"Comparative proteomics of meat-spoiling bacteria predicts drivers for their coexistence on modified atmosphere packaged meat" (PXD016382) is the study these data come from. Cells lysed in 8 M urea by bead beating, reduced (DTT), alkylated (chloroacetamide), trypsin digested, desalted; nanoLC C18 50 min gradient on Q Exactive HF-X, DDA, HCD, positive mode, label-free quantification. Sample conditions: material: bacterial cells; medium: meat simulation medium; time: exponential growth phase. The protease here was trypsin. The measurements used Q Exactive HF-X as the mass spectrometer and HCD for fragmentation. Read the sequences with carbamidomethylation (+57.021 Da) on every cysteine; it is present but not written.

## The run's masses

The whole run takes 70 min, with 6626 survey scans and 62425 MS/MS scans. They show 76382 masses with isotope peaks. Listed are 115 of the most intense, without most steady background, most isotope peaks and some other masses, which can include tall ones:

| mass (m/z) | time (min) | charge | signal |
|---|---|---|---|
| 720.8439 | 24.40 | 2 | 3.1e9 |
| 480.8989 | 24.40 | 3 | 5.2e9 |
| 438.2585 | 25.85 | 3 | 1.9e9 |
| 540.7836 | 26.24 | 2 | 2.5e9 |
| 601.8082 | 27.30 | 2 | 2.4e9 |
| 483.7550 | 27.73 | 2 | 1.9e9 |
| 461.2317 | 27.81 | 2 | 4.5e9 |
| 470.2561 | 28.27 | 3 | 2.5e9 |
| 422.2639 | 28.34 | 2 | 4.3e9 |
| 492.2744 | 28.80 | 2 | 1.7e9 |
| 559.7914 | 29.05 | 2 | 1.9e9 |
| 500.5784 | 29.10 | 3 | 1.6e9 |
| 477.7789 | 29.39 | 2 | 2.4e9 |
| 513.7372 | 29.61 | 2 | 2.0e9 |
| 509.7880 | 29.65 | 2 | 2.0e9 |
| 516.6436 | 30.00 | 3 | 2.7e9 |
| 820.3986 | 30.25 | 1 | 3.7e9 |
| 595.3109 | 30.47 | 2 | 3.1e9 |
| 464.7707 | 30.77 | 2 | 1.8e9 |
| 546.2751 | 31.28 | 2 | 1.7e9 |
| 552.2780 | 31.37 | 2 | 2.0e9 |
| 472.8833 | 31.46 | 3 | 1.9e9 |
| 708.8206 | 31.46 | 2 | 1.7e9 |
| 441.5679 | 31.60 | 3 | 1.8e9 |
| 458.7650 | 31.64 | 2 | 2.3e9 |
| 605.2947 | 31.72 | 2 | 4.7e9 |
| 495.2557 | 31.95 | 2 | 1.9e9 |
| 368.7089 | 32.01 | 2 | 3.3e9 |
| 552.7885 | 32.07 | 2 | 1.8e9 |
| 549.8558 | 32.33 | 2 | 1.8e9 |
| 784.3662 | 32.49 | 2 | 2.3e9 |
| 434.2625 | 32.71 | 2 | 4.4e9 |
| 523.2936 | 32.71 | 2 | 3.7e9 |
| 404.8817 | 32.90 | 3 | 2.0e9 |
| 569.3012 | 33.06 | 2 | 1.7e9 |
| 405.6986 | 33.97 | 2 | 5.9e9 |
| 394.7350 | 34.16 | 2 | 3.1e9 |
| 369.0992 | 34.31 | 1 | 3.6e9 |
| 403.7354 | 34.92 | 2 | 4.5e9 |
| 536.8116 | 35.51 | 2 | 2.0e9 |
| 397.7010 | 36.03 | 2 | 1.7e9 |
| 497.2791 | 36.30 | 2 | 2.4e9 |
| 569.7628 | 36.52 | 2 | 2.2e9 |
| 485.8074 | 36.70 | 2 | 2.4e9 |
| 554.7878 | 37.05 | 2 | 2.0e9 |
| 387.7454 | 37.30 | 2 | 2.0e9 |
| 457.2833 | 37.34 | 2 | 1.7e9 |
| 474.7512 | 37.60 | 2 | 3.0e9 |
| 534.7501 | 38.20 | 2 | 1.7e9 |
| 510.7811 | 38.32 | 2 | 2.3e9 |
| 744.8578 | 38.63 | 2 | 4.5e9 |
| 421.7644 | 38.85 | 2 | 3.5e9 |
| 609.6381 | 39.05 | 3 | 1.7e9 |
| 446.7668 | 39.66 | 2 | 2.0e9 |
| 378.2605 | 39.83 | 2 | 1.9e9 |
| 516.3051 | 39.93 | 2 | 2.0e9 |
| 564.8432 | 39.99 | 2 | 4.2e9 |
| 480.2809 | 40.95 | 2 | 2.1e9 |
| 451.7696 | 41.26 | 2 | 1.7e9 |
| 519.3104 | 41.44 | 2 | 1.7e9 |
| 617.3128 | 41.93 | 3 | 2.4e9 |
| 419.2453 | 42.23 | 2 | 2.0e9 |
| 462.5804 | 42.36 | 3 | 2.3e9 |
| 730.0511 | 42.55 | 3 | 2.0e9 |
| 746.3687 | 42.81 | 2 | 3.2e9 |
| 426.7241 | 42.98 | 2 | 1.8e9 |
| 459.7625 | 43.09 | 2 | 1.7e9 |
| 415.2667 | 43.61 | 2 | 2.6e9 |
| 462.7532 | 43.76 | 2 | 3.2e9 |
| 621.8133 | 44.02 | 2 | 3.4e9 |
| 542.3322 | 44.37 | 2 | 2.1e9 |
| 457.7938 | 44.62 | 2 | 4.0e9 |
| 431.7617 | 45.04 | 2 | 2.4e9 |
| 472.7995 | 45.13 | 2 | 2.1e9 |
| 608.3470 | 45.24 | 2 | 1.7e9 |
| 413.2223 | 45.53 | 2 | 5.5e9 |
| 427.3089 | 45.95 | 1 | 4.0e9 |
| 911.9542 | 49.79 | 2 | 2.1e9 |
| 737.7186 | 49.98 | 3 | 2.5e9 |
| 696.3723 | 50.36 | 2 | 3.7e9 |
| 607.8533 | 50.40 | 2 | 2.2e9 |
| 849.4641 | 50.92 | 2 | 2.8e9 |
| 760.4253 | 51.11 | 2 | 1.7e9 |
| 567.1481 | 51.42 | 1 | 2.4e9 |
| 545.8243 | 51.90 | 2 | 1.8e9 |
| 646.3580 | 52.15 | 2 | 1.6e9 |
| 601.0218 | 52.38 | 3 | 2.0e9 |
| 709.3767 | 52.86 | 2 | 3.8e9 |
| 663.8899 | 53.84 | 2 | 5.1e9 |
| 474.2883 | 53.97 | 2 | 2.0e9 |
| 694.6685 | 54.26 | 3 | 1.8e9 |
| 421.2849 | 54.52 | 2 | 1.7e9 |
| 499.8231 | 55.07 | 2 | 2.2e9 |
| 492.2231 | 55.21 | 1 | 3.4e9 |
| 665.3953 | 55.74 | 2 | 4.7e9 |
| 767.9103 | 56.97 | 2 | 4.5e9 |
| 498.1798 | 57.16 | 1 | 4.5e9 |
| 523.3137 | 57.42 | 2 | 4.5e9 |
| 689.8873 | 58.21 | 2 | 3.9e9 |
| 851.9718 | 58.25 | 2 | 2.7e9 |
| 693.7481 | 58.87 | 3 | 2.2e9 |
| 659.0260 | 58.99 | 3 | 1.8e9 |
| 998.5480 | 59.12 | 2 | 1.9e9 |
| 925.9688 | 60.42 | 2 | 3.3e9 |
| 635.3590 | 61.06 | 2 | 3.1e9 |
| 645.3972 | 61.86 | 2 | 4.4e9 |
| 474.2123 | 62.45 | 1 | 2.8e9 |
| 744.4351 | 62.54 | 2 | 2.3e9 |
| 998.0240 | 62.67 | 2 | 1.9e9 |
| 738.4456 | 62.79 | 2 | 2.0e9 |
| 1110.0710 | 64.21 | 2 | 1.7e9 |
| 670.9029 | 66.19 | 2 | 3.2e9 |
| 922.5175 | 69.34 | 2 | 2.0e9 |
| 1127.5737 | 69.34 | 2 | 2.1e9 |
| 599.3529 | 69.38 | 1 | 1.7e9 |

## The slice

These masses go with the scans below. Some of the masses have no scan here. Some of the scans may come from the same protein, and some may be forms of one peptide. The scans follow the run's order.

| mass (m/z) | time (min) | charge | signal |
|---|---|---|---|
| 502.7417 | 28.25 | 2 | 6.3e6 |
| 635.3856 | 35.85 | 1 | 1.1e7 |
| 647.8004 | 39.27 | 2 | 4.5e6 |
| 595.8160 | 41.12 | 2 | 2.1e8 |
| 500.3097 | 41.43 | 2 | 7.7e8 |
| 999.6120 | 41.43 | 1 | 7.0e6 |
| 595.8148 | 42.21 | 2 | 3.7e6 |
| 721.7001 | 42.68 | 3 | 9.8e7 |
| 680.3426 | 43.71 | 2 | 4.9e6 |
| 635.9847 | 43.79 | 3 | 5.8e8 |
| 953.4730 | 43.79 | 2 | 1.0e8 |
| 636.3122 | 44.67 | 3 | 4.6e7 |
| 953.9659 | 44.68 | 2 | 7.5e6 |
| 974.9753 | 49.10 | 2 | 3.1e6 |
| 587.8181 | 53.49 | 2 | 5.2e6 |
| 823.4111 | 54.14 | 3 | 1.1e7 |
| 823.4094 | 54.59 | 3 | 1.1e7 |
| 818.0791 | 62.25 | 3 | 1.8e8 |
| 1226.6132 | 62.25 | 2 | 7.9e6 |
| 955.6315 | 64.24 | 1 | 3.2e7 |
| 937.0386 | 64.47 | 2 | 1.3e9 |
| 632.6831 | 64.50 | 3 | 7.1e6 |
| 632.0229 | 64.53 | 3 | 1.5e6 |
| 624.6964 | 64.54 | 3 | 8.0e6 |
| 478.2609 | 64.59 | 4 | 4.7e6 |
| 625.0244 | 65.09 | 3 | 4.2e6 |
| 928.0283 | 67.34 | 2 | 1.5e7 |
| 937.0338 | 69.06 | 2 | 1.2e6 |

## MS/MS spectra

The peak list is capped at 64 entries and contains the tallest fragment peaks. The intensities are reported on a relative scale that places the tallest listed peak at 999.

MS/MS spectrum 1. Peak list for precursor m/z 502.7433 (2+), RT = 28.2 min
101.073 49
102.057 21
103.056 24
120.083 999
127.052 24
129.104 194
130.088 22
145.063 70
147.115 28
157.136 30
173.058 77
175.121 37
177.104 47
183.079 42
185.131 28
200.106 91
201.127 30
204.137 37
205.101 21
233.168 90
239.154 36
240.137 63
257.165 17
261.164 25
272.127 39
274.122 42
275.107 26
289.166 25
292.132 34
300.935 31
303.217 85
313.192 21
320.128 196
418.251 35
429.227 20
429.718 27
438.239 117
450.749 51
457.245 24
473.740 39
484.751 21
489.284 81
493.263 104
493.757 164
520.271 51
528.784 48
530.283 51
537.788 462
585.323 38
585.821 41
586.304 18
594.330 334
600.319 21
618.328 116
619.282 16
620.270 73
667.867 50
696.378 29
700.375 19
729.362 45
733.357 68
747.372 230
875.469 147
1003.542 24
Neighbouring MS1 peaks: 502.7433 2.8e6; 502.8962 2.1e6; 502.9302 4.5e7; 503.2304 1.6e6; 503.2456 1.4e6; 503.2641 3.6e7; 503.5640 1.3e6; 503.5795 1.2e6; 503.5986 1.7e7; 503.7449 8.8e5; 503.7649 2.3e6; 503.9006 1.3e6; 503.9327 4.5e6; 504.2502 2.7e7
Interpretation: DGVITN[+0.9840]DNR, possible
Matched peaks:
mz,ion
173.058,b2
620.270,y5
145.063,a2
733.357,y6
272.127,b3
175.121,y1
289.166,y2

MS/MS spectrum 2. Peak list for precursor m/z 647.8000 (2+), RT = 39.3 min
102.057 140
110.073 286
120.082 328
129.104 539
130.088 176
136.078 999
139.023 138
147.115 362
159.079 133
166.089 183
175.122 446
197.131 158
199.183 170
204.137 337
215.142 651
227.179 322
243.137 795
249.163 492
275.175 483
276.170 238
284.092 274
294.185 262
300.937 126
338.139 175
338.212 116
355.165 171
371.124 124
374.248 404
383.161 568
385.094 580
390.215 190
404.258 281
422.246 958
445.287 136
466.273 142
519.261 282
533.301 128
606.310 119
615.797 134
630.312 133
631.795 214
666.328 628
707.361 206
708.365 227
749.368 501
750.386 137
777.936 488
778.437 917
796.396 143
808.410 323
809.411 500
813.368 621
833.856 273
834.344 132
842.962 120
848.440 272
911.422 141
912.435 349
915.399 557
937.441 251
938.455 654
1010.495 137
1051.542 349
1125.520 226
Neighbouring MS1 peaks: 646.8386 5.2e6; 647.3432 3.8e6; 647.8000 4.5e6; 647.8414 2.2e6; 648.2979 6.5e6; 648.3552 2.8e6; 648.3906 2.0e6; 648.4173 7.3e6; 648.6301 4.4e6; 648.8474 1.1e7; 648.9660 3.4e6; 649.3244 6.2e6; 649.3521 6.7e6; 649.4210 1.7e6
Interpretation: D[-18.0106]GEVVM[+15.9949]FENTR, possible; or DGE[-18.0106]VVM[+15.9949]FENTR, unlikely
Matched peaks (best match):
mz,ion
666.328,y5
813.368,y6
383.161,b4
749.368,y6-CH4SO
175.122,y1
912.435,y7
120.082,Imm-F
519.261,y4
284.092,b3
848.440,y7-CH4SO
276.170,y2
390.215,y3
355.165,a4
102.057,Imm-E
615.797,precursor-CH4SO²⁺

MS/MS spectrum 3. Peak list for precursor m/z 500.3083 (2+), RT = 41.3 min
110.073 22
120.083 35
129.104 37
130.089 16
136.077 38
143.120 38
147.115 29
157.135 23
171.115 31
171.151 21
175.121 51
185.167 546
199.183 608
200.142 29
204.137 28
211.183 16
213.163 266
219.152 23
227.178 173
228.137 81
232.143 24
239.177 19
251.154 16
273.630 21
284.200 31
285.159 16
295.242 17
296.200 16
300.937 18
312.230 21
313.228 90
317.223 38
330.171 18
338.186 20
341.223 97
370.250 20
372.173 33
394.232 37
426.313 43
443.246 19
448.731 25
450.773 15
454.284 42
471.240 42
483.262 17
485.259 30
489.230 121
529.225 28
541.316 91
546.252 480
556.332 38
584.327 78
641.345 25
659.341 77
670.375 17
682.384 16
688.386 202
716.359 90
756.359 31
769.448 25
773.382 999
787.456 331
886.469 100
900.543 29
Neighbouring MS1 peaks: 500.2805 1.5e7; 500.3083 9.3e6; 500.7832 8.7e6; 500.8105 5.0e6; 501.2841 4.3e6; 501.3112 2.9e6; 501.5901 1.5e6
Interpretation: VIVFSHLGK, confident
Matched peaks:
mz,ion
185.167,a2
787.456,y7
213.163,b2
688.386,y6
541.316,y5
471.240,internal-VFSH
454.284,y4
317.223,y3
129.104,y1-H2O
394.232,y7²⁺
120.083,Imm-F
372.173,internal-FSH
485.259,internal-FSHL
900.543,y8
147.115,y1
204.137,y2
769.448,y7-H2O
110.073,Imm-H
312.230,b3
338.186,internal-SHL
670.375,y6-H2O
130.089,y1-NH3
450.773,y8²⁺
Likely interfering peptide: LLGGIGPCGR (2+, m/z 500.28): y1 175.121, b2 227.178, y2 232.143, b3 284.200, b4 341.223, y4 489.230, y5 546.252, y6 659.341, y7 716.359, y8 773.382, y9 886.469

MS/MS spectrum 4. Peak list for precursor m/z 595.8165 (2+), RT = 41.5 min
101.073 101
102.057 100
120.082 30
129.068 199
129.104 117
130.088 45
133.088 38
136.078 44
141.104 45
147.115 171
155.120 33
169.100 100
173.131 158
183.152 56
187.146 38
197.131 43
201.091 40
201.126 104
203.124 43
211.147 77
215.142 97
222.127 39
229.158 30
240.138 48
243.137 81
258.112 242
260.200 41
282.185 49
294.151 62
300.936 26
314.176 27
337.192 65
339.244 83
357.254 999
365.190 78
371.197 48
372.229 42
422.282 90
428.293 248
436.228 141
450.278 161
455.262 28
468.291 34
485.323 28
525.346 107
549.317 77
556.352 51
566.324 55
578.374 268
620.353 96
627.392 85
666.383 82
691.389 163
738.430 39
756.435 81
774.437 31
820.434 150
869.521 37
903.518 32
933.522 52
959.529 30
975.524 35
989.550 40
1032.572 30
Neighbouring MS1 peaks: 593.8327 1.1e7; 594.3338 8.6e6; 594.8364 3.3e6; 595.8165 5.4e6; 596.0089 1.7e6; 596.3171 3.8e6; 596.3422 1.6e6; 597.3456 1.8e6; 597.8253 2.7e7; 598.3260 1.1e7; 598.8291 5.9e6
Interpretation: GAELEAAIAAM[+15.9949]K, confident
Matched peaks:
mz,ion
258.112,b3
129.068,b2
147.115,y1
691.389,y7
820.434,y8
436.228,y4
129.104,y1-H2O
101.073,a2
102.057,Imm-E
620.353,y6
627.392,y7-CH4SO
756.435,y8-CH4SO
365.190,y3
549.317,y5
294.151,y2
933.522,y9
556.352,y6-CH4SO
371.197,b4
130.088,y1-NH3
372.229,y4-CH4SO
869.521,y9-CH4SO
314.176,internal-AEL

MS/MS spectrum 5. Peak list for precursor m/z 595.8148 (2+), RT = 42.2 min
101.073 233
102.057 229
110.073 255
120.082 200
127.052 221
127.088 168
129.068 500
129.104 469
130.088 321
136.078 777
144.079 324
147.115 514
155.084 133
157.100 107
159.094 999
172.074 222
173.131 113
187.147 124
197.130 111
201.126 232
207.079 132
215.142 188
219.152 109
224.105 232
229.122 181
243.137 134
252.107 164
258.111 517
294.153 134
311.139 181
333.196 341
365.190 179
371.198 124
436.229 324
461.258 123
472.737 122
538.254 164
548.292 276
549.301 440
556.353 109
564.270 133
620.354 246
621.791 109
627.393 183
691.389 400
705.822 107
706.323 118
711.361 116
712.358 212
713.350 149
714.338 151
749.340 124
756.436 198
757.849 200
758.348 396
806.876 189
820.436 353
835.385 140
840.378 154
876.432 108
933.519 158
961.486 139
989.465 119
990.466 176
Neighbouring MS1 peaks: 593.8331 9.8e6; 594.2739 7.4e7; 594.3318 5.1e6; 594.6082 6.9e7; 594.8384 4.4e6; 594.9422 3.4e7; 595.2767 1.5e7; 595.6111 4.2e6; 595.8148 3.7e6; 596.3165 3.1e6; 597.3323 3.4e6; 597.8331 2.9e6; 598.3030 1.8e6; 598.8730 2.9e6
Same precursor as scan 4. Shared peaks include that scan's y1, y2, y3, y4, y6, y7, y8 and y9.
Interpretation: GAELEAAIAAM[+15.9949]K, confident
Matched peaks:
mz,ion
258.111,b3
147.115,y1
129.068,b2
129.104,y1-H2O
691.389,y7
820.436,y8
436.229,y4
130.088,y1-NH3
620.354,y6
101.073,a2
102.057,Imm-E
756.436,y8-CH4SO
627.393,y7-CH4SO
365.190,y3
933.519,y9
294.153,y2
371.198,b4
556.353,y6-CH4SO

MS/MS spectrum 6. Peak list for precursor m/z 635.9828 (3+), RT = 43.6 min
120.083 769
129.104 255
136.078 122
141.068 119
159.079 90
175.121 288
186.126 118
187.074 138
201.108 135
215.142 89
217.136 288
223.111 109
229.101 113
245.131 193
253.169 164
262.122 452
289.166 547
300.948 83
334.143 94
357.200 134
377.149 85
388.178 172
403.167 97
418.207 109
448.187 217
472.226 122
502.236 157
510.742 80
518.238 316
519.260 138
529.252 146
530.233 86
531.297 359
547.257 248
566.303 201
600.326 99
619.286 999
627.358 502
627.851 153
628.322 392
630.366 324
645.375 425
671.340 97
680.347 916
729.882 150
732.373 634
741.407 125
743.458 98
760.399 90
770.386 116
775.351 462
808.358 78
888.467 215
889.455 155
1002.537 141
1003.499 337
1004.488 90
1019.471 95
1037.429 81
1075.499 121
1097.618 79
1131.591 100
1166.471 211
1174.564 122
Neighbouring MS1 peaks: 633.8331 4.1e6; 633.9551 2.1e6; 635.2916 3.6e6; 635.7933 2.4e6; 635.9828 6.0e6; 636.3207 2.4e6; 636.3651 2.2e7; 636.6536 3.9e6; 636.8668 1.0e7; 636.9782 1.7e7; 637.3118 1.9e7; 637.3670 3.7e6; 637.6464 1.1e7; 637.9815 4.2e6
Interpretation: ADFNVPMKDGVITNDNR, confident
Matched peaks:
mz,ion
619.286,y5
680.347,y12²⁺
120.083,Imm-F
732.373,y6
289.166,y2
775.351,b7
262.122,internal-FN
628.322,internal-PMKDGV
1003.499,y9
518.238,y4
175.121,y1
547.257,b5
448.187,b4
888.467,y8
566.303,y10²⁺
729.882,y13²⁺
529.252,b10-H2O²⁺
519.260,a5
187.074,b2
357.200,internal-PMK
472.226,internal-PMKD
1174.564,b11
1075.499,b10
1131.591,y10
671.340,y12-H2O²⁺
334.143,b3
159.079,a2
215.142,internal-IT
530.233,b5-NH3
377.149,internal-DFN
Likely interfering peptide: DHPESIEGGDELVLNER (3+, m/z 636.98): y3 418.207, y4 531.297, y5 630.366, b7 808.358, b10 1037.429, b11 1166.471

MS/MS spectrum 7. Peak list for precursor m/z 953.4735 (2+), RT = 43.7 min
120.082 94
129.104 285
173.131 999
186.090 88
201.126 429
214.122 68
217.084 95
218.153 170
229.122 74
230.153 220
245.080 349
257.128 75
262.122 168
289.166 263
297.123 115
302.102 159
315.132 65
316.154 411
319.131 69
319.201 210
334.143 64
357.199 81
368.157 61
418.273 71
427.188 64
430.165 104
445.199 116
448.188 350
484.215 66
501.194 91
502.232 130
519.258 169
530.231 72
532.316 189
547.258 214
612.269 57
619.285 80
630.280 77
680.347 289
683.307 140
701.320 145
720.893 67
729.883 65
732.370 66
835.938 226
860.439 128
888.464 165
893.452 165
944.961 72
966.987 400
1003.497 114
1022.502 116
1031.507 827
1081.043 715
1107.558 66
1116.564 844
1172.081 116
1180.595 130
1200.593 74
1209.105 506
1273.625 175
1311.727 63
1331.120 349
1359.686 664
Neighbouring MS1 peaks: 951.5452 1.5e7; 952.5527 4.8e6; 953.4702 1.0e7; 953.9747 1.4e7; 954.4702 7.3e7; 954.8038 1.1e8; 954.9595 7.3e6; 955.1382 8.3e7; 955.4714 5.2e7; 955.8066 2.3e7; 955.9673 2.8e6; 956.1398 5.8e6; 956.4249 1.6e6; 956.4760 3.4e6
Same neutral mass as scan 6, at another charge and at about the same time. Recurring here: scan 6's b5, y2, y5, y6, y8, y9, y12²⁺ and y13²⁺.
Interpretation: ADFNVPMKDGVITNDNR, confident
Matched peaks:
mz,ion
1359.686,y12
448.188,b4
680.347,y12²⁺
289.166,y2
547.258,b5
888.464,y8
860.439,y15²⁺
1003.497,y9
120.082,Imm-F
357.199,internal-PMK
619.285,y5
530.231,b5-NH3
944.961,precursor-NH3²⁺
732.370,y6
729.883,y13²⁺
334.143,b3
Likely interfering peptide: SLDEGQAVEFDTEEGNRGPQAVNVTKA (3+, m/z 954.47): b2 201.126, y2 218.153, b3 316.154, y3 319.201, y4 418.273, b4 445.199, y5 532.316, b6 630.280, b7 701.320, y13 1311.727

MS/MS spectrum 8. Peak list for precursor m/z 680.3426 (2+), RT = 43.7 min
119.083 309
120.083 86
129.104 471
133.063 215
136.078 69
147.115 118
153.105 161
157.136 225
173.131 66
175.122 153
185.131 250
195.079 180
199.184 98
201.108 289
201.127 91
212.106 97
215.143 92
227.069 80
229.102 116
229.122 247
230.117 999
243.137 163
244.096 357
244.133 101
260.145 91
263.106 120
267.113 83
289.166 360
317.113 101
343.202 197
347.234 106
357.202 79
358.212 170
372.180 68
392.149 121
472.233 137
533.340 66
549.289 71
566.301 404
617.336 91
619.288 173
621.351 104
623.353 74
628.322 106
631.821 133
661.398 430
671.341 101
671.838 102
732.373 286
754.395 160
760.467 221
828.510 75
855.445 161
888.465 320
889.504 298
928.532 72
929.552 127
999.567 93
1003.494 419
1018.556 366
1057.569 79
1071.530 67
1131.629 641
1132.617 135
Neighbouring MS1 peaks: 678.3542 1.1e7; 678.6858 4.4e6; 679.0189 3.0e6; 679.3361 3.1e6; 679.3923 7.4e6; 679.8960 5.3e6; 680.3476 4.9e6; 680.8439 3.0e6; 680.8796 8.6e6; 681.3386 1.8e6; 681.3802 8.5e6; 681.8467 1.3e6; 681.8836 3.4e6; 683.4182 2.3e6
Against scan 6, the neutral mass is about 546.26 Da lighter. Recurring here: that scan's y1, y2, y5, y6, y8, y9 and y10²⁺. Shifted by that mass: that scan's b7 to 229.102 (b2 here), b11 to 628.322 (b6 here).
Interpretation: PMKDGVITNDNR, confident
Matched peaks:
mz,ion
1003.494,y9
566.301,y10²⁺
289.166,y2
888.465,y8
201.108,a2
732.373,y6
619.288,y5
175.122,y1
472.233,b4
631.821,y11²⁺
229.102,b2
628.322,b6
671.838,precursor-NH3²⁺
671.341,precursor-H2O²⁺
357.202,b3
1071.530,b10

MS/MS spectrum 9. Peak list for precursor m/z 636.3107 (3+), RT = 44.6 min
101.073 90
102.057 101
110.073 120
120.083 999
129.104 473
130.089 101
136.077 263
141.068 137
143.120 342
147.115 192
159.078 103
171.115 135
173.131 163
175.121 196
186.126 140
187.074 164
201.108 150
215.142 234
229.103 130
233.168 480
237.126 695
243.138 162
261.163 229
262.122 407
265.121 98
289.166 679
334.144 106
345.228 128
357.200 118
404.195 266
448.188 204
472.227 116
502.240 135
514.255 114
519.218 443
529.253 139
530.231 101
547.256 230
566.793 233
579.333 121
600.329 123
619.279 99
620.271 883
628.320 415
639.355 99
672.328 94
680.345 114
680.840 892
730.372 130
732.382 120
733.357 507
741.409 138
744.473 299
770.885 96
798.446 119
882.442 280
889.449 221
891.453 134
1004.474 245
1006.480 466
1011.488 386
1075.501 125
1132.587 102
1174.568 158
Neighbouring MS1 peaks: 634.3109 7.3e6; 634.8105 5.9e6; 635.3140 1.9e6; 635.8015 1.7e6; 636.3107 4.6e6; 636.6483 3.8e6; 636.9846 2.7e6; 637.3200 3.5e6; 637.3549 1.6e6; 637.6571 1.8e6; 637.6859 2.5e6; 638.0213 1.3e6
Compared with scan 7, this peptide measures about 0.98 Da heavier. Recurring here: that scan's b3, b4, b5 and y2. Shifted by that mass, divided by the ion's charge: that scan's y5 to 620.271, y6 to 733.357, y8 to 889.449, y9 to 1004.474, y12²⁺ to 680.840.
Interpretation: ADFNVPMKDGVITN[+0.9840]DNR, confident
Matched peaks:
mz,ion
120.083,Imm-F
680.840,y12²⁺
620.271,y5
289.166,y2
733.357,y6
519.218,y4
628.320,internal-PMKDGV
262.122,internal-FN
404.195,y3
1004.474,y9
215.142,internal-IT
566.793,y10²⁺
547.256,b5
889.449,y8
448.188,b4
175.121,y1
187.074,b2
1174.568,b11
201.108,internal-PM-CO
529.253,internal-PMKDG
229.103,internal-PM
730.372,y13²⁺
1075.501,b10
357.200,internal-PMK
472.227,internal-PMKD
334.144,b3
159.078,a2
530.231,b5-NH3
672.328,y12-NH3²⁺

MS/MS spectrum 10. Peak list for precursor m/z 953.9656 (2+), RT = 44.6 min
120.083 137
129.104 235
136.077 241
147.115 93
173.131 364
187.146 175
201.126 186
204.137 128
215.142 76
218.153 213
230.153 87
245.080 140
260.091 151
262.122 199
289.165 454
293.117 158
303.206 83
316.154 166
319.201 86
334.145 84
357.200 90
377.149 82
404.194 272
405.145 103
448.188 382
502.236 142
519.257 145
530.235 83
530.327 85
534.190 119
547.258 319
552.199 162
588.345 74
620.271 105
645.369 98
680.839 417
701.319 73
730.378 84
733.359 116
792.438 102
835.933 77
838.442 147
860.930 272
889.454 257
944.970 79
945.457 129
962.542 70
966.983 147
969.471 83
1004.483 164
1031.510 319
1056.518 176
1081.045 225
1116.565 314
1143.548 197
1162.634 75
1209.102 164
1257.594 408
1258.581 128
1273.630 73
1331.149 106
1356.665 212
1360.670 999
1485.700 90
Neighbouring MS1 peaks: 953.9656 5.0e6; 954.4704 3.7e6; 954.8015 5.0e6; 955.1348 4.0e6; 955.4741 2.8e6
The same neutral mass as scan 9, at another charge and at about the same time. The peaks in common include that scan's y2, y3, y5, y6, y8, y9, y12²⁺ and y13²⁺.
Interpretation: ADFNVPMKDGVITN[+0.9840]DNR, confident
Matched peaks:
mz,ion
1360.670,y12
289.165,y2
680.839,y12²⁺
448.188,b4
547.258,b5
860.930,y15²⁺
404.194,y3
889.454,y8
1004.483,y9
120.083,Imm-F
945.457,precursor-NH3²⁺
733.359,y6
620.271,y5
357.200,internal-PMK
334.145,b3
730.378,y13²⁺
530.235,b5-NH3
377.149,internal-DFN

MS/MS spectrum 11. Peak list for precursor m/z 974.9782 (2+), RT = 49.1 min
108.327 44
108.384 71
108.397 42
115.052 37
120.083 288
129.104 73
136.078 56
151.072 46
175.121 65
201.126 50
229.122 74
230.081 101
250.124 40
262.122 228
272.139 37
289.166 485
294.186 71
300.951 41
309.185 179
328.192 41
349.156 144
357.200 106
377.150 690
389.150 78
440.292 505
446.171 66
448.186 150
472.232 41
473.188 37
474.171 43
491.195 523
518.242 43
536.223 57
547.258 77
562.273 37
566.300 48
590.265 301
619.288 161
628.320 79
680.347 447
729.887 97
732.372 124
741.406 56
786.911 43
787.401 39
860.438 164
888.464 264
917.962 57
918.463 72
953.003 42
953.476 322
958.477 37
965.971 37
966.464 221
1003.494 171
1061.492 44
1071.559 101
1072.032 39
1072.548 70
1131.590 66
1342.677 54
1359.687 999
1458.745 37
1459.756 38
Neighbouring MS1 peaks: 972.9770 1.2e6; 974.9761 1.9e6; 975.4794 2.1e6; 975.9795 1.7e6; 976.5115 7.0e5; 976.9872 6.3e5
Against scan 7, this peptide measures about 43.01 Da heavier. Shared peaks include that scan's y5, y6, y8, y9, y12, y12²⁺, y13²⁺ and y15²⁺. Shifted by that mass: scan 7's b3 to 377.150, b4 to 491.195, b5 to 590.265.
Interpretation: [+43.0058]-ADFNVPMKDGVITNDNR, probable
Matched peaks:
mz,ion
1359.687,y12
377.150,b3
491.195,b4
289.166,y2
680.347,y12²⁺
590.265,b5
120.083,Imm-F
888.464,y8
262.122,internal-FN
966.464,precursor-NH3²⁺
1003.494,y9
860.438,y15²⁺
619.288,y5
349.156,a3
732.372,y6
357.200,internal-PMK
230.081,b2
729.887,y13²⁺
628.320,internal-PMKDGV
918.463,y16²⁺ isotope
1131.590,y10
175.121,y1
917.962,y16²⁺
566.300,y10²⁺
1061.492,b9
474.171,b4-NH3
518.242,y4
786.911,y14²⁺
472.232,internal-PMKD
1459.756,y13 isotope
115.052,b1
562.273,a5
272.139,y2-NH3
473.188,b4-H2O
965.971,precursor-H2O²⁺
1458.745,y13

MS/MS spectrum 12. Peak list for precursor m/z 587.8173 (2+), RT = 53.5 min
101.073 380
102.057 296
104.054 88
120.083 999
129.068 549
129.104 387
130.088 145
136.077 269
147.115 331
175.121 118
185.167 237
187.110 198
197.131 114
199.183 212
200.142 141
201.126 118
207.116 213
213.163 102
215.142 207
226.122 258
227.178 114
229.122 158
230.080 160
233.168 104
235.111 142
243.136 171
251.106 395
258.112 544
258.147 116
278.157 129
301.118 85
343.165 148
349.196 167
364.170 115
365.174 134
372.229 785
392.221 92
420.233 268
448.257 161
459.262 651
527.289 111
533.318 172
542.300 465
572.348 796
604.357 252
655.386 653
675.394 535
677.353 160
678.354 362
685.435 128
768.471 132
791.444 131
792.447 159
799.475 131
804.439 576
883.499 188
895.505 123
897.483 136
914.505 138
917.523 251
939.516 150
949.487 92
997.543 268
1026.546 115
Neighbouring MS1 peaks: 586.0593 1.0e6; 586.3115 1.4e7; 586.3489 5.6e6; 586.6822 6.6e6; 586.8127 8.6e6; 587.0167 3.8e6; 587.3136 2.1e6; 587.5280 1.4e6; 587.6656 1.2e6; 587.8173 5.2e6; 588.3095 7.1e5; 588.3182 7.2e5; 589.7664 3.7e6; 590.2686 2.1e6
Against scan 5, the neutral mass is about 15.99 Da lighter. Shared peaks include scan 5's b2, b3 and y1. Moved by the same mass: scan 5's y2 to 278.157, y3 to 349.196, y4 to 420.233, y6 to 604.357, y7 to 675.394.
Interpretation: GAELEAAIAAMK, confident
Matched peaks:
mz,ion
459.262,y9²⁺
804.439,y8
129.068,b2
258.112,b3
675.394,y7
129.104,y1-H2O
101.073,a2
147.115,y1
102.057,Imm-E
420.233,y4
604.357,y6
917.523,y9
533.318,y5
349.196,y3
130.088,y1-NH3
897.483,b10
278.157,y2
104.054,Imm-M

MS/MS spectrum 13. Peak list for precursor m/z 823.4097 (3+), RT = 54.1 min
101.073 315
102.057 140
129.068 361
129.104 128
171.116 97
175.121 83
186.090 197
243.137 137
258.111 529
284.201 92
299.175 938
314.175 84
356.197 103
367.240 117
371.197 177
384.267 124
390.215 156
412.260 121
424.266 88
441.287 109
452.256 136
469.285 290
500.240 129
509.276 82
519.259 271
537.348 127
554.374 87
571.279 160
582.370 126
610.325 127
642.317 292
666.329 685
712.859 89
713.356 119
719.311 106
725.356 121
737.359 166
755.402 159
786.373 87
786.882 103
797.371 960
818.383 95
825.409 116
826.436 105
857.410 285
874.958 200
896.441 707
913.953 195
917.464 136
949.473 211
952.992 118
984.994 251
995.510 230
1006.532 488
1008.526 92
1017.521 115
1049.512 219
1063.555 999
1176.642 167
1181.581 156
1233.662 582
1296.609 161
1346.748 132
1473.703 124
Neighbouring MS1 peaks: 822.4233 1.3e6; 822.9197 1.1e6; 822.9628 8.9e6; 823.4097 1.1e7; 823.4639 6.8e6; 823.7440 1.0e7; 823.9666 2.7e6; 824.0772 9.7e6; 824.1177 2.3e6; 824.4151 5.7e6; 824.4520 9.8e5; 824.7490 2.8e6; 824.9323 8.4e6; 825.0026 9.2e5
Compared with scan 4, this peptide measures about 1277.59 Da heavier. Shared peaks include that scan's b2, b3 and b4.
Interpretation: GAELEAAIAAM[+15.9949]KDGEVVMFENTR, confident
Matched peaks:
mz,ion
797.371,y6
896.441,y7
666.329,y5
258.111,b3
129.068,b2
101.073,a2
642.317,b7
857.410,y15²⁺
519.259,y4
984.994,y18²⁺
995.510,y8
1049.512,y19²⁺
949.473,y17²⁺
913.953,y16²⁺
371.197,b4
737.359,b15²⁺
1296.609,y11
571.279,b6
755.402,b8
390.215,y3
1181.581,y10
102.057,Imm-E
243.137,internal-EL
500.240,b5
1473.703,b15
713.356,y12²⁺ isotope
952.992,y18-CH4SO²⁺
825.409,y15-CH4SO²⁺
1017.521,y19-CH4SO²⁺
826.436,b9
786.882,y13²⁺ isotope
712.859,y12²⁺
786.373,y13²⁺
314.175,internal-AEL
175.121,y1

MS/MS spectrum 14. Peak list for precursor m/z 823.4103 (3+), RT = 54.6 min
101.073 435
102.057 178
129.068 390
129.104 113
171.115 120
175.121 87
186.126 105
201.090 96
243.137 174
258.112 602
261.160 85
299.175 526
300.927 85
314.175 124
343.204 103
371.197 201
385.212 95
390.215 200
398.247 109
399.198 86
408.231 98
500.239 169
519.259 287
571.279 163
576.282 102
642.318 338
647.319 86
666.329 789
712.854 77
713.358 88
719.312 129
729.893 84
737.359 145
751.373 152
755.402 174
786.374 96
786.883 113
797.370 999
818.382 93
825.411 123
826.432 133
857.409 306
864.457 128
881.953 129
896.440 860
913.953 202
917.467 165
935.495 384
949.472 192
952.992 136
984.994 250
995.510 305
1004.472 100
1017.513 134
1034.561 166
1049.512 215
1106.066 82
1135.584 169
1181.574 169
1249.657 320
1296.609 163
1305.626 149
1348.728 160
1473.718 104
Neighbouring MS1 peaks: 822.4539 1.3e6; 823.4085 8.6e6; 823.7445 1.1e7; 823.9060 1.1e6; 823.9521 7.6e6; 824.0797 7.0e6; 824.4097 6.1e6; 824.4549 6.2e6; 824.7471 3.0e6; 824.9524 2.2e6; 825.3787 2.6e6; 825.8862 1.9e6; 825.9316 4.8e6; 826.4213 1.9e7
Same precursor as scan 13 and at about the same time. The peaks in common include that scan's y11, y12²⁺, y13²⁺, y15²⁺, y16²⁺, y17²⁺, y18²⁺ and y19²⁺.
Interpretation: GAELEAAIAAM[+15.9949]KDGEVVMFENTR, confident
Matched peaks:
mz,ion
797.370,y6
896.440,y7
666.329,y5
258.112,b3
101.073,a2
129.068,b2
642.318,b7
857.409,y15²⁺
995.510,y8
519.259,y4
984.994,y18²⁺
1049.512,y19²⁺
913.953,y16²⁺
371.197,b4
390.215,y3
949.472,y17²⁺
102.057,Imm-E
243.137,internal-EL
755.402,b8
500.239,b5
1181.574,y10
917.467,y17-CH4SO²⁺
1296.609,y11
571.279,b6
737.359,b15²⁺
952.992,y18-CH4SO²⁺
1017.513,y19-CH4SO²⁺
881.953,y16-CH4SO²⁺
314.175,internal-AEL
825.411,y15-CH4SO²⁺
1473.718,b15
343.204,a4
786.374,y13²⁺
201.090,internal-AE
385.212,internal-LEAA
713.358,y12²⁺ isotope
175.121,y1
1106.066,y20²⁺
712.854,y12²⁺
Likely interfering peptide: VAQVNTVAIEDVFNK (2+, m/z 823.95): b2 171.115, y2 261.160, b3 299.175, b4 398.247, y3 408.231, y6 751.373, y7 864.457, y8 935.495, y9 1034.561, y11 1249.657, y12 1348.728

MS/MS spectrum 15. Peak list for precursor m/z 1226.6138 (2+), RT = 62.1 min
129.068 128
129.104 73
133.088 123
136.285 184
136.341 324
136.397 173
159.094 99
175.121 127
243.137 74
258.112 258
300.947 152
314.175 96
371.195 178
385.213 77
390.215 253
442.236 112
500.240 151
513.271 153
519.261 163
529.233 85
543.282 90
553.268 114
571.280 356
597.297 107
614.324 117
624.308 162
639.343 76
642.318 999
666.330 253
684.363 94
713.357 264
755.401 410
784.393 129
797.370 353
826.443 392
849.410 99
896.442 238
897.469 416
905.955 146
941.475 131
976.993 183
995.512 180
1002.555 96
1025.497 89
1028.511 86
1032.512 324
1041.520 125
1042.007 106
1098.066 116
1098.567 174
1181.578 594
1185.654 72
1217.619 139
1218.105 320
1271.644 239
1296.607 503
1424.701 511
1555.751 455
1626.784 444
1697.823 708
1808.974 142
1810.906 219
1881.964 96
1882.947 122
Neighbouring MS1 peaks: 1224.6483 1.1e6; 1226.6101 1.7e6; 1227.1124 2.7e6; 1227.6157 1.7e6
Relative to scan 13, the neutral mass is about 15.99 Da lighter. Recurring here: scan 13's y3, y4, y5, y6, y7, y8, y10 and y11. Shifted by that mass, divided by the ion's charge: scan 13's y15²⁺ to 849.410, y16²⁺ to 905.955, y17²⁺ to 941.475, y18²⁺ to 976.993, y19²⁺ to 1041.520.
Interpretation: GAELEAAIAAMKDGEVVMFENTR, confident
Matched peaks:
mz,ion
642.318,b7
1697.823,y15
1181.578,y10
1424.701,y12
1296.607,y11
1555.751,y13
1626.784,y14
897.469,b10
755.401,b8
826.443,b9
571.280,b6
797.370,y6
1032.512,y19-H2O²⁺
1218.105,precursor-NH3²⁺
258.112,b3
390.215,y3
666.330,y5
1271.644,b13
896.442,y7
1810.906,y16
976.993,y18²⁺
995.512,y8
371.195,b4
1098.567,y20²⁺ isotope
519.261,y4
624.308,b7-H2O
500.240,b5
905.955,y16²⁺
1217.619,precursor-H2O²⁺
941.475,y17²⁺
129.068,b2
175.121,y1
1041.520,y19²⁺
614.324,a7
1098.066,y20²⁺
553.268,b6-H2O
849.410,y15²⁺
314.175,internal-AEL
1881.964,y17
543.282,a6
1028.511,b11
385.213,internal-LEAA
243.137,internal-EL

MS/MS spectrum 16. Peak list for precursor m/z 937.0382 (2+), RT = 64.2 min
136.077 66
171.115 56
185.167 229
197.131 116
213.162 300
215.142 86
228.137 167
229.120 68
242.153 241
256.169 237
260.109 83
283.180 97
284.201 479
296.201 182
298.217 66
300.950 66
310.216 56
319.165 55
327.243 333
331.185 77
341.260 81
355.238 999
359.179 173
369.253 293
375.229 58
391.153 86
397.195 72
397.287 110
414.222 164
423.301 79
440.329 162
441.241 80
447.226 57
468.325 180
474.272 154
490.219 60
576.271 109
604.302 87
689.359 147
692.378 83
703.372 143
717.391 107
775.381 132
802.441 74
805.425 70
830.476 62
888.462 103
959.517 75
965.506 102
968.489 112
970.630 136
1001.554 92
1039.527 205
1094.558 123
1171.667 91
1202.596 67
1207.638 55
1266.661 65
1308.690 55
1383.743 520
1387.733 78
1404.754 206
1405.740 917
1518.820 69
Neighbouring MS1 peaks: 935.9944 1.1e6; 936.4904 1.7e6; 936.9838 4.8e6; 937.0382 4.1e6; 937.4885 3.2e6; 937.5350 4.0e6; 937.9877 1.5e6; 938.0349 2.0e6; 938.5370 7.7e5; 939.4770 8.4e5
Interpretation: IVAALPTLEYILEQN[+0.9840]GK, possible; or IVAALPTIEYILEQN[+0.9840]GK, possible
Matched peaks (best match):
mz,ion
355.238,b4
1405.740,y12
284.201,b3
327.243,a4
213.162,b2
242.153,internal-VAA
256.169,internal-AAL
185.167,a2
468.325,b5
440.329,a5
689.359,y6
703.372,y12²⁺
1094.558,y9
197.131,internal-TL-H2O
576.271,y5
717.391,internal-PTLEYI
965.506,y8
604.302,internal-PTLEY
215.142,internal-TL
441.241,internal-PTLE
1387.733,y12-H2O
802.441,y7
1518.820,y13
136.077,Imm-Y
447.226,y4
171.115,internal-VA
1207.638,y10
319.165,y3
1308.690,y11

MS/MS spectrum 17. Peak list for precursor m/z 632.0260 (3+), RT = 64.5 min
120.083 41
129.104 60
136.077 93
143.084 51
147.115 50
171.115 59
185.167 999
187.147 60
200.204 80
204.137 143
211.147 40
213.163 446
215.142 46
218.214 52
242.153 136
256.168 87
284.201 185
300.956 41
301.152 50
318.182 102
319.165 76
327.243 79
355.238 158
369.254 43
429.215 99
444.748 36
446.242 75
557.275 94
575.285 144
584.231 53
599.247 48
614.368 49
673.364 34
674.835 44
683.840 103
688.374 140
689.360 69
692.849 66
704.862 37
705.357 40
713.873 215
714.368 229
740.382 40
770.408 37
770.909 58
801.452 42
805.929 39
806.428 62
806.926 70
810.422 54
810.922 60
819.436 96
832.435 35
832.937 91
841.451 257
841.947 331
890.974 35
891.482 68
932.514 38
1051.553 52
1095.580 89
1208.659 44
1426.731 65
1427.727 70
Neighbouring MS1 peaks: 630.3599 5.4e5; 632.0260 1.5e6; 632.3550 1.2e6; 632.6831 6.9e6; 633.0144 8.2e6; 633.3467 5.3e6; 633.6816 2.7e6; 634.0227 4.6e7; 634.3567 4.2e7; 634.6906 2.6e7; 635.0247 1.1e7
Interpretation: IVAALPTLEYILEQNGK, carrying a sodium ion in place of a proton (+21.982 Da) at an undetermined site, possible; or IVAALPTIEYILEQNGK + a sodium ion in place of a proton (+21.982 Da) (site open), possible
Matched peaks (best match):
mz,ion
185.167,a2
213.163,b2
841.947,y15²⁺ isotope
841.451,y15²⁺
713.873,y12²⁺
284.201,b3
355.238,b4
575.285,y5
204.137,y2
688.374,y6
242.153,internal-VAA
318.182,y3
429.215,y4-NH3
557.275,y5-H2O
136.077,Imm-Y
832.937,y15-NH3²⁺
256.168,internal-AAL
327.243,a4
446.242,y4
806.926,y14²⁺ 2nd isotope
1427.727,y12 isotope
891.482,y16²⁺ isotope
1426.731,y12
806.428,y14²⁺ isotope
187.147,internal-TL-CO
129.104,y1-H2O
171.115,internal-VA
770.909,y13²⁺ isotope
143.084,internal-AA
147.115,y1
301.152,y3-NH3
215.142,internal-TL
801.452,y7
211.147,internal-LP
705.357,y12-NH3²⁺
805.929,y14²⁺
770.408,y13²⁺
704.862,y12-H2O²⁺
890.974,y16²⁺
832.435,y15-H2O²⁺

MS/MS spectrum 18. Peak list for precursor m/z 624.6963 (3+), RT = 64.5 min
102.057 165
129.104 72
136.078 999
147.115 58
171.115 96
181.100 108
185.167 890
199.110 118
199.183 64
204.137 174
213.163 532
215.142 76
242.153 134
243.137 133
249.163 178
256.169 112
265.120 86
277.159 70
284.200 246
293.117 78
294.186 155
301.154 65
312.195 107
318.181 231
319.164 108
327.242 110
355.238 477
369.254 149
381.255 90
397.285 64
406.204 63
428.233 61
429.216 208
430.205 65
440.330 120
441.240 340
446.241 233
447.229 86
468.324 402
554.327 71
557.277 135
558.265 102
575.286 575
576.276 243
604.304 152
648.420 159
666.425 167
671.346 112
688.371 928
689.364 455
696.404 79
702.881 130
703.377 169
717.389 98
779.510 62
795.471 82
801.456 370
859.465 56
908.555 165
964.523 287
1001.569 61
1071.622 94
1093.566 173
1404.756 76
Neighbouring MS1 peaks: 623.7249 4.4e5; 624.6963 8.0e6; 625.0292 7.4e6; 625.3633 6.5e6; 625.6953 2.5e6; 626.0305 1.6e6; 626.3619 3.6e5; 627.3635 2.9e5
Interpretation: IVAALPTLEYILEQNGK, possible; or IVAALPTIEYILEQNGK, possible
Matched peaks (best match):
mz,ion
136.078,Imm-Y
688.371,y6
185.167,a2
575.286,y5
213.163,b2
355.238,b4
468.324,b5
801.456,y7
441.240,internal-PTLE
964.523,y8
284.200,b3
446.241,y4
318.181,y3
429.216,y4-NH3
249.163,internal-YI-CO
204.137,y2
1093.566,y9
703.377,y12²⁺ isotope
666.425,b7
908.555,b9
102.057,Imm-E
648.420,b7-H2O
294.186,internal-LPT-H2O
604.304,internal-PTLEY
557.277,y5-H2O
242.153,internal-VAA
243.137,internal-LE
702.881,y12²⁺
440.330,a5
199.110,internal-PT
256.169,internal-AAL
671.346,y6-NH3
327.242,a4
181.100,internal-PT-H2O
312.195,internal-LPT
717.389,internal-PTLEYI
171.115,internal-VA
1071.622,b10
265.120,internal-EY-CO
293.117,internal-EY
1404.756,y12
215.142,internal-TL
129.104,y1-H2O
277.159,internal-YI
301.154,y3-NH3
406.204,internal-LEY
779.510,b8
428.233,y4-H2O
147.115,y1

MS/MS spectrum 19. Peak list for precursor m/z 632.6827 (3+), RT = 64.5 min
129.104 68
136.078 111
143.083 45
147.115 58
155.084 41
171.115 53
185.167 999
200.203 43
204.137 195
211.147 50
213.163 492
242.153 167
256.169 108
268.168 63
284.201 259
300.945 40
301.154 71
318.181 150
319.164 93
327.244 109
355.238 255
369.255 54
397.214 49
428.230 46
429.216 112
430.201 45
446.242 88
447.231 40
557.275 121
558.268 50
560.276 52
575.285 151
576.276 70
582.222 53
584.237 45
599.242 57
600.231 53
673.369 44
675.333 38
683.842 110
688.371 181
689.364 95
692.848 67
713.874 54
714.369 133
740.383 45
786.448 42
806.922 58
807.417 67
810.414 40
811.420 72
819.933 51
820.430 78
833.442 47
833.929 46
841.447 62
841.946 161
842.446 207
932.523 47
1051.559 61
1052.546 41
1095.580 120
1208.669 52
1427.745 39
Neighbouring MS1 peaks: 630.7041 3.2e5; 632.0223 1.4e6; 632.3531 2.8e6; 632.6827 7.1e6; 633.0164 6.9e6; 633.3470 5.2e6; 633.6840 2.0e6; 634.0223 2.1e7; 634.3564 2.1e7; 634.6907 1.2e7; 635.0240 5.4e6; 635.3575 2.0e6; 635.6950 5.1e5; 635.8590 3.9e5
Interpretation: IVAALPTLEYILEQNGK, carrying an aluminium ion in place of three protons (+23.958 Da) at an undetermined site, possible; or IVAALPTIEYILEQNGK + an aluminium ion in place of three protons (+23.958 Da) (site open), possible
Matched peaks (best match):
mz,ion
185.167,a2
213.163,b2
284.201,b3
355.238,b4
842.446,y15²⁺
204.137,y2
688.371,y6
242.153,internal-VAA
575.285,y5
318.181,y3
557.275,y5-H2O
1095.580,b10
429.216,y4-NH3
136.078,Imm-Y
327.244,a4
256.169,internal-AAL
446.242,y4
301.154,y3-NH3
129.104,y1-H2O
807.417,y14²⁺ isotope
147.115,y1
806.922,y14²⁺
171.115,internal-VA
1208.669,b11
211.147,internal-LP
833.442,y15-H2O²⁺
932.523,b9
833.929,y15-NH3²⁺
428.230,y4-H2O
143.083,internal-AA

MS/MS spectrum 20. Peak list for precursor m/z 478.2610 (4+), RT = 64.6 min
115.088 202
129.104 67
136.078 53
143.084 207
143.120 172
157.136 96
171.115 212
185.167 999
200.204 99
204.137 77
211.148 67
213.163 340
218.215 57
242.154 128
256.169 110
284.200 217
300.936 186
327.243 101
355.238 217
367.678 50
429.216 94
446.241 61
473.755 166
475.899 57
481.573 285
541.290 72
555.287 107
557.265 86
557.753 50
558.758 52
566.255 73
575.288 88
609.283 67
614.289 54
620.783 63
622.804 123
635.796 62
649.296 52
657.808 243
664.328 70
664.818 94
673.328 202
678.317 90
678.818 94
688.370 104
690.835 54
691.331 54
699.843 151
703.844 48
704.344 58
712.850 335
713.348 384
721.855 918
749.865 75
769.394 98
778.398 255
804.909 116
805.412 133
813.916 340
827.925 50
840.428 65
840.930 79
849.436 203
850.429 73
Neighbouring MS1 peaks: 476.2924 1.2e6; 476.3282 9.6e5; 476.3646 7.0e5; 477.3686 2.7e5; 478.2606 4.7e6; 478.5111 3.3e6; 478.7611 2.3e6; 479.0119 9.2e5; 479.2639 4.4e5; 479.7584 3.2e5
Interpretation: IVAALPTLEYILEQNGK with a calcium ion in place of two protons (+37.947 Da); the site is not settled, possible; or IVAALPTIEYILEQNGK + a calcium ion in place of two protons (+37.947 Da) (site open), possible
Matched peaks (best match):
mz,ion
185.167,a2
721.855,y12²⁺
713.348,y12-NH3²⁺
213.163,b2
813.916,y14²⁺
712.850,y12-H2O²⁺
778.398,y13²⁺
284.200,b3
355.238,b4
171.115,internal-VA
143.084,internal-AA
849.436,y15²⁺
115.088,internal-AA-CO
673.328,y11²⁺
143.120,internal-VA-CO
473.755,precursor-H2O⁴⁺
805.412,y14-H2O²⁺ isotope
242.154,internal-VAA
622.804,y10²⁺
804.909,y14-H2O²⁺
256.169,internal-AAL
688.370,y6
327.243,a4
769.394,y13-H2O²⁺
664.818,y11-NH3²⁺
429.216,y4-NH3
575.288,y5
840.930,y15-NH3²⁺
204.137,y2
566.255,y9²⁺
664.328,y11-H2O²⁺
211.148,internal-LP
129.104,y1-H2O
840.428,y15-H2O²⁺
446.241,y4
614.289,y10-NH3²⁺
136.078,Imm-Y

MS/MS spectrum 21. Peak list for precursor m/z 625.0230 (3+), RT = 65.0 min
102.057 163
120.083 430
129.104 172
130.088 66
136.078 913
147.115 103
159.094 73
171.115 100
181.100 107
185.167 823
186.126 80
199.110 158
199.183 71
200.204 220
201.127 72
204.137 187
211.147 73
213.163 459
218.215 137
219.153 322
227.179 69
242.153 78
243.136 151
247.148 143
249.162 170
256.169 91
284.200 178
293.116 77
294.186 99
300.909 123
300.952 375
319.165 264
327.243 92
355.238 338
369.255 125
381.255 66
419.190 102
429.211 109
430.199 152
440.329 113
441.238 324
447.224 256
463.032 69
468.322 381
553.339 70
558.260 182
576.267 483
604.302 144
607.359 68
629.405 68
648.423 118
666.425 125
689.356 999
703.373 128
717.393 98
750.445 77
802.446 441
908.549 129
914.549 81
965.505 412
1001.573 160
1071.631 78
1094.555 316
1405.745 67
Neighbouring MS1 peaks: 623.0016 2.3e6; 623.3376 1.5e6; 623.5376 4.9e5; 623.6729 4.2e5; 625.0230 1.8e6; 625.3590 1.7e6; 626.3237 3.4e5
Interpretation: IVAALPTLEYILEQN[+0.9840]GK, possible; or IVAALPTIEYILEQN[+0.9840]GK, possible
Matched peaks (best match):
mz,ion
689.356,y6
136.078,Imm-Y
185.167,a2
576.267,y5
213.163,b2
802.446,y7
965.505,y8
468.322,b5
355.238,b4
441.238,internal-PTLE
1094.555,y9
319.165,y3
447.224,y4
204.137,y2
558.260,y5-H2O
284.200,b3
129.104,y1-H2O
102.057,Imm-E
199.110,internal-PT
430.199,y4-NH3
243.136,internal-LE
604.302,internal-PTLEY
908.549,b9
703.373,y12²⁺
666.425,b7
648.423,b7-H2O
440.329,a5
429.211,y4-H2O
181.100,internal-PT-H2O
147.115,y1
171.115,internal-VA
717.393,internal-PTLEYI
327.243,a4
256.169,internal-AAL
186.126,y2-H2O
242.153,internal-VAA
1071.631,b10
293.116,internal-EY
211.147,internal-LP
199.183,internal-IL-CO
227.179,internal-IL
1405.745,y12
130.088,y1-NH3

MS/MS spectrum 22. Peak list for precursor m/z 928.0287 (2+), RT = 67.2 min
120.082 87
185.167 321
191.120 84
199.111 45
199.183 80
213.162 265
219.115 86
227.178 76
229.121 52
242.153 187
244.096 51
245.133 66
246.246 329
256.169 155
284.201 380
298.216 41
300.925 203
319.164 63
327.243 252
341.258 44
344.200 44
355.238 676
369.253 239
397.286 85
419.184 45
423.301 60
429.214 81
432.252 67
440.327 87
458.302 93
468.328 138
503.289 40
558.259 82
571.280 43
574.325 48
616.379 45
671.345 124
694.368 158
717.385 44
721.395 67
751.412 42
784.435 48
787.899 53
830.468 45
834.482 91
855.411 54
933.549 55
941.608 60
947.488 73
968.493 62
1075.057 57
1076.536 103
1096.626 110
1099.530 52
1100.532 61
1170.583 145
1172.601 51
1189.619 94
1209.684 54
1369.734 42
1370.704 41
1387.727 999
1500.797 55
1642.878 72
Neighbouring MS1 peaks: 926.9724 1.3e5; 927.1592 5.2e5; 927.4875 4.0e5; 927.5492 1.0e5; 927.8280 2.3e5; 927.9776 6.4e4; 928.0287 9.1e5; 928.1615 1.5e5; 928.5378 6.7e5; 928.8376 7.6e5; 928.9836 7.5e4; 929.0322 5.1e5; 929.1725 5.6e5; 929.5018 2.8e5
Interpretation: IVAALPTLEYILEQN[-17.0265]GK, unlikely; or IVAALPTIEYILEQN[-17.0265]GK, unlikely; or IVAALPTLEYILEQ[-17.0265]NGK, unlikely
Matched peaks (best match):
mz,ion
1387.727,y12
355.238,b4
284.201,b3
185.167,a2
213.162,b2
327.243,a4
242.153,internal-VAA
694.368,y12²⁺
256.169,internal-AAL
468.328,b5
671.345,y6
1076.536,y9
1189.619,y10
440.327,a5
558.259,y5
429.214,y4
199.183,internal-IL-CO
227.178,internal-IL
947.488,y8
1642.878,y15
1500.797,y13
1172.601,y10-NH3
784.435,y7
199.111,internal-PT
717.385,internal-PTLEYI
1370.704,y12-NH3

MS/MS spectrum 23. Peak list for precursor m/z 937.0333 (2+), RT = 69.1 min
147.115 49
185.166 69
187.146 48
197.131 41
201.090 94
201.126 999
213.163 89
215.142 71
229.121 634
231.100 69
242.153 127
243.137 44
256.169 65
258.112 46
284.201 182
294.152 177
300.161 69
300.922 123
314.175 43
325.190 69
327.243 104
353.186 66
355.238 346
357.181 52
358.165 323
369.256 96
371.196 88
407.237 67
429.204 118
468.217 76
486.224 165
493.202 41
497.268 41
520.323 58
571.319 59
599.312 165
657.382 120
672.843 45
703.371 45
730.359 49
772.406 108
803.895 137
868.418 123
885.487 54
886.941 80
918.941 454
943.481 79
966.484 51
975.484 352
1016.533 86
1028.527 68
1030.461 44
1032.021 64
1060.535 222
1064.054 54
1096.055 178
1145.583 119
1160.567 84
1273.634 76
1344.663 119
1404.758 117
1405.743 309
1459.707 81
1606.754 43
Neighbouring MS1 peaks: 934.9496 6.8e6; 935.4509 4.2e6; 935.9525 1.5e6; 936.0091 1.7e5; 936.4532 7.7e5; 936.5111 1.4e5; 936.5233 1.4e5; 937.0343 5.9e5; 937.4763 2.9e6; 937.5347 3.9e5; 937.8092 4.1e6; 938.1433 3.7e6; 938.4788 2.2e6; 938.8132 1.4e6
Interpretation: IVAALPTLEYILEQN[+0.9840]GK, unlikely
Matched peaks:
mz,ion
355.238,b4
1405.743,y12
284.201,b3
327.243,a4
213.163,b2
185.166,a2
147.115,y1
703.371,y12²⁺

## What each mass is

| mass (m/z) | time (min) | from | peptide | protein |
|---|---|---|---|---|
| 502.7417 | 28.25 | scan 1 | DGVITN[+0.9840]DNR (uncertain) | pgk, if the peptide is right |
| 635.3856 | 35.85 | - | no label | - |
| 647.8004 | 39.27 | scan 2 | D[-18.0106]GEVVM[+15.9949]FENTR (site uncertain) | pgk |
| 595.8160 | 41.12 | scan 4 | GAELEAAIAAM[+15.9949]K | pgk |
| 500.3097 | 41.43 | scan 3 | VIVFSHLGK | pgk |
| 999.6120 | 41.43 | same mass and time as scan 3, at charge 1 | VIVFSHLGK | pgk |
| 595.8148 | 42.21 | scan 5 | GAELEAAIAAM[+15.9949]K | pgk |
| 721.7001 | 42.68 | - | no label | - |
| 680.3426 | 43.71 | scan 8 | PMKDGVITNDNR | pgk |
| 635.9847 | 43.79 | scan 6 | ADFNVPMKDGVITNDNR | pgk |
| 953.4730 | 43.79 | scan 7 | ADFNVPMKDGVITNDNR | pgk |
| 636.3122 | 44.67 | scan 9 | ADFNVPMKDGVITN[+0.9840]DNR | pgk |
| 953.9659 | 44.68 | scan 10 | ADFNVPMKDGVITN[+0.9840]DNR | pgk |
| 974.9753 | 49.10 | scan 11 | [+43.0058]-ADFNVPMKDGVITNDNR | pgk |
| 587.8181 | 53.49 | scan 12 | GAELEAAIAAMK | pgk |
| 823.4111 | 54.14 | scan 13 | GAELEAAIAAM[+15.9949]KDGEVVMFENTR | pgk |
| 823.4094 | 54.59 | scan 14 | GAELEAAIAAM[+15.9949]KDGEVVMFENTR | pgk |
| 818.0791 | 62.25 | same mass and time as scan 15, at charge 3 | GAELEAAIAAMKDGEVVMFENTR | pgk |
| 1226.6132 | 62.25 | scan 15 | GAELEAAIAAMKDGEVVMFENTR | pgk |
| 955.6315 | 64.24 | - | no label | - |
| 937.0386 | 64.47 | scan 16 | IVAALPTLEYILEQN[+0.9840]GK (I or L uncertain) | pgk |
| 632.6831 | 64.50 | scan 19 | IVAALPTLEYILEQNGK, carrying an aluminium ion in place of three protons (+23.958 Da) at an undetermined site (I or L uncertain) | pgk |
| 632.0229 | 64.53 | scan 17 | IVAALPTLEYILEQNGK and a sodium ion in place of a proton (+21.982 Da), position not fixed by the fragments (I or L uncertain) | pgk |
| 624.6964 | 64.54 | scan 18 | IVAALPTLEYILEQNGK (I or L uncertain) | pgk |
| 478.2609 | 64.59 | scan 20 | IVAALPTLEYILEQNGK with a calcium ion in place of two protons (+37.947 Da) (unlocalised) (I or L uncertain) | pgk |
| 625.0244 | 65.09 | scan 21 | IVAALPTLEYILEQN[+0.9840]GK (I or L uncertain) | pgk |
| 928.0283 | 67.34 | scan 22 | IVAALPTLEYILEQN[-17.0265]GK (only a guess) | pgk, if the peptide is right |
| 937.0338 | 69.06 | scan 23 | IVAALPTLEYILEQN[+0.9840]GK (only a guess) | pgk, if the peptide is right |

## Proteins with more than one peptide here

- Scans 2, 3, 4, 5, 6, 7, 8, 9, 10, 11, 12, 13, 14, 15, 16, 17, 18, 19, 20 and 21: 7 peptides of Phosphoglycerate kinase (pgk, A0AAW9JT32). These scans cover residues 20-62 and 97-119 of its 394 residues. Scans 1, 22 and 23 may belong here too.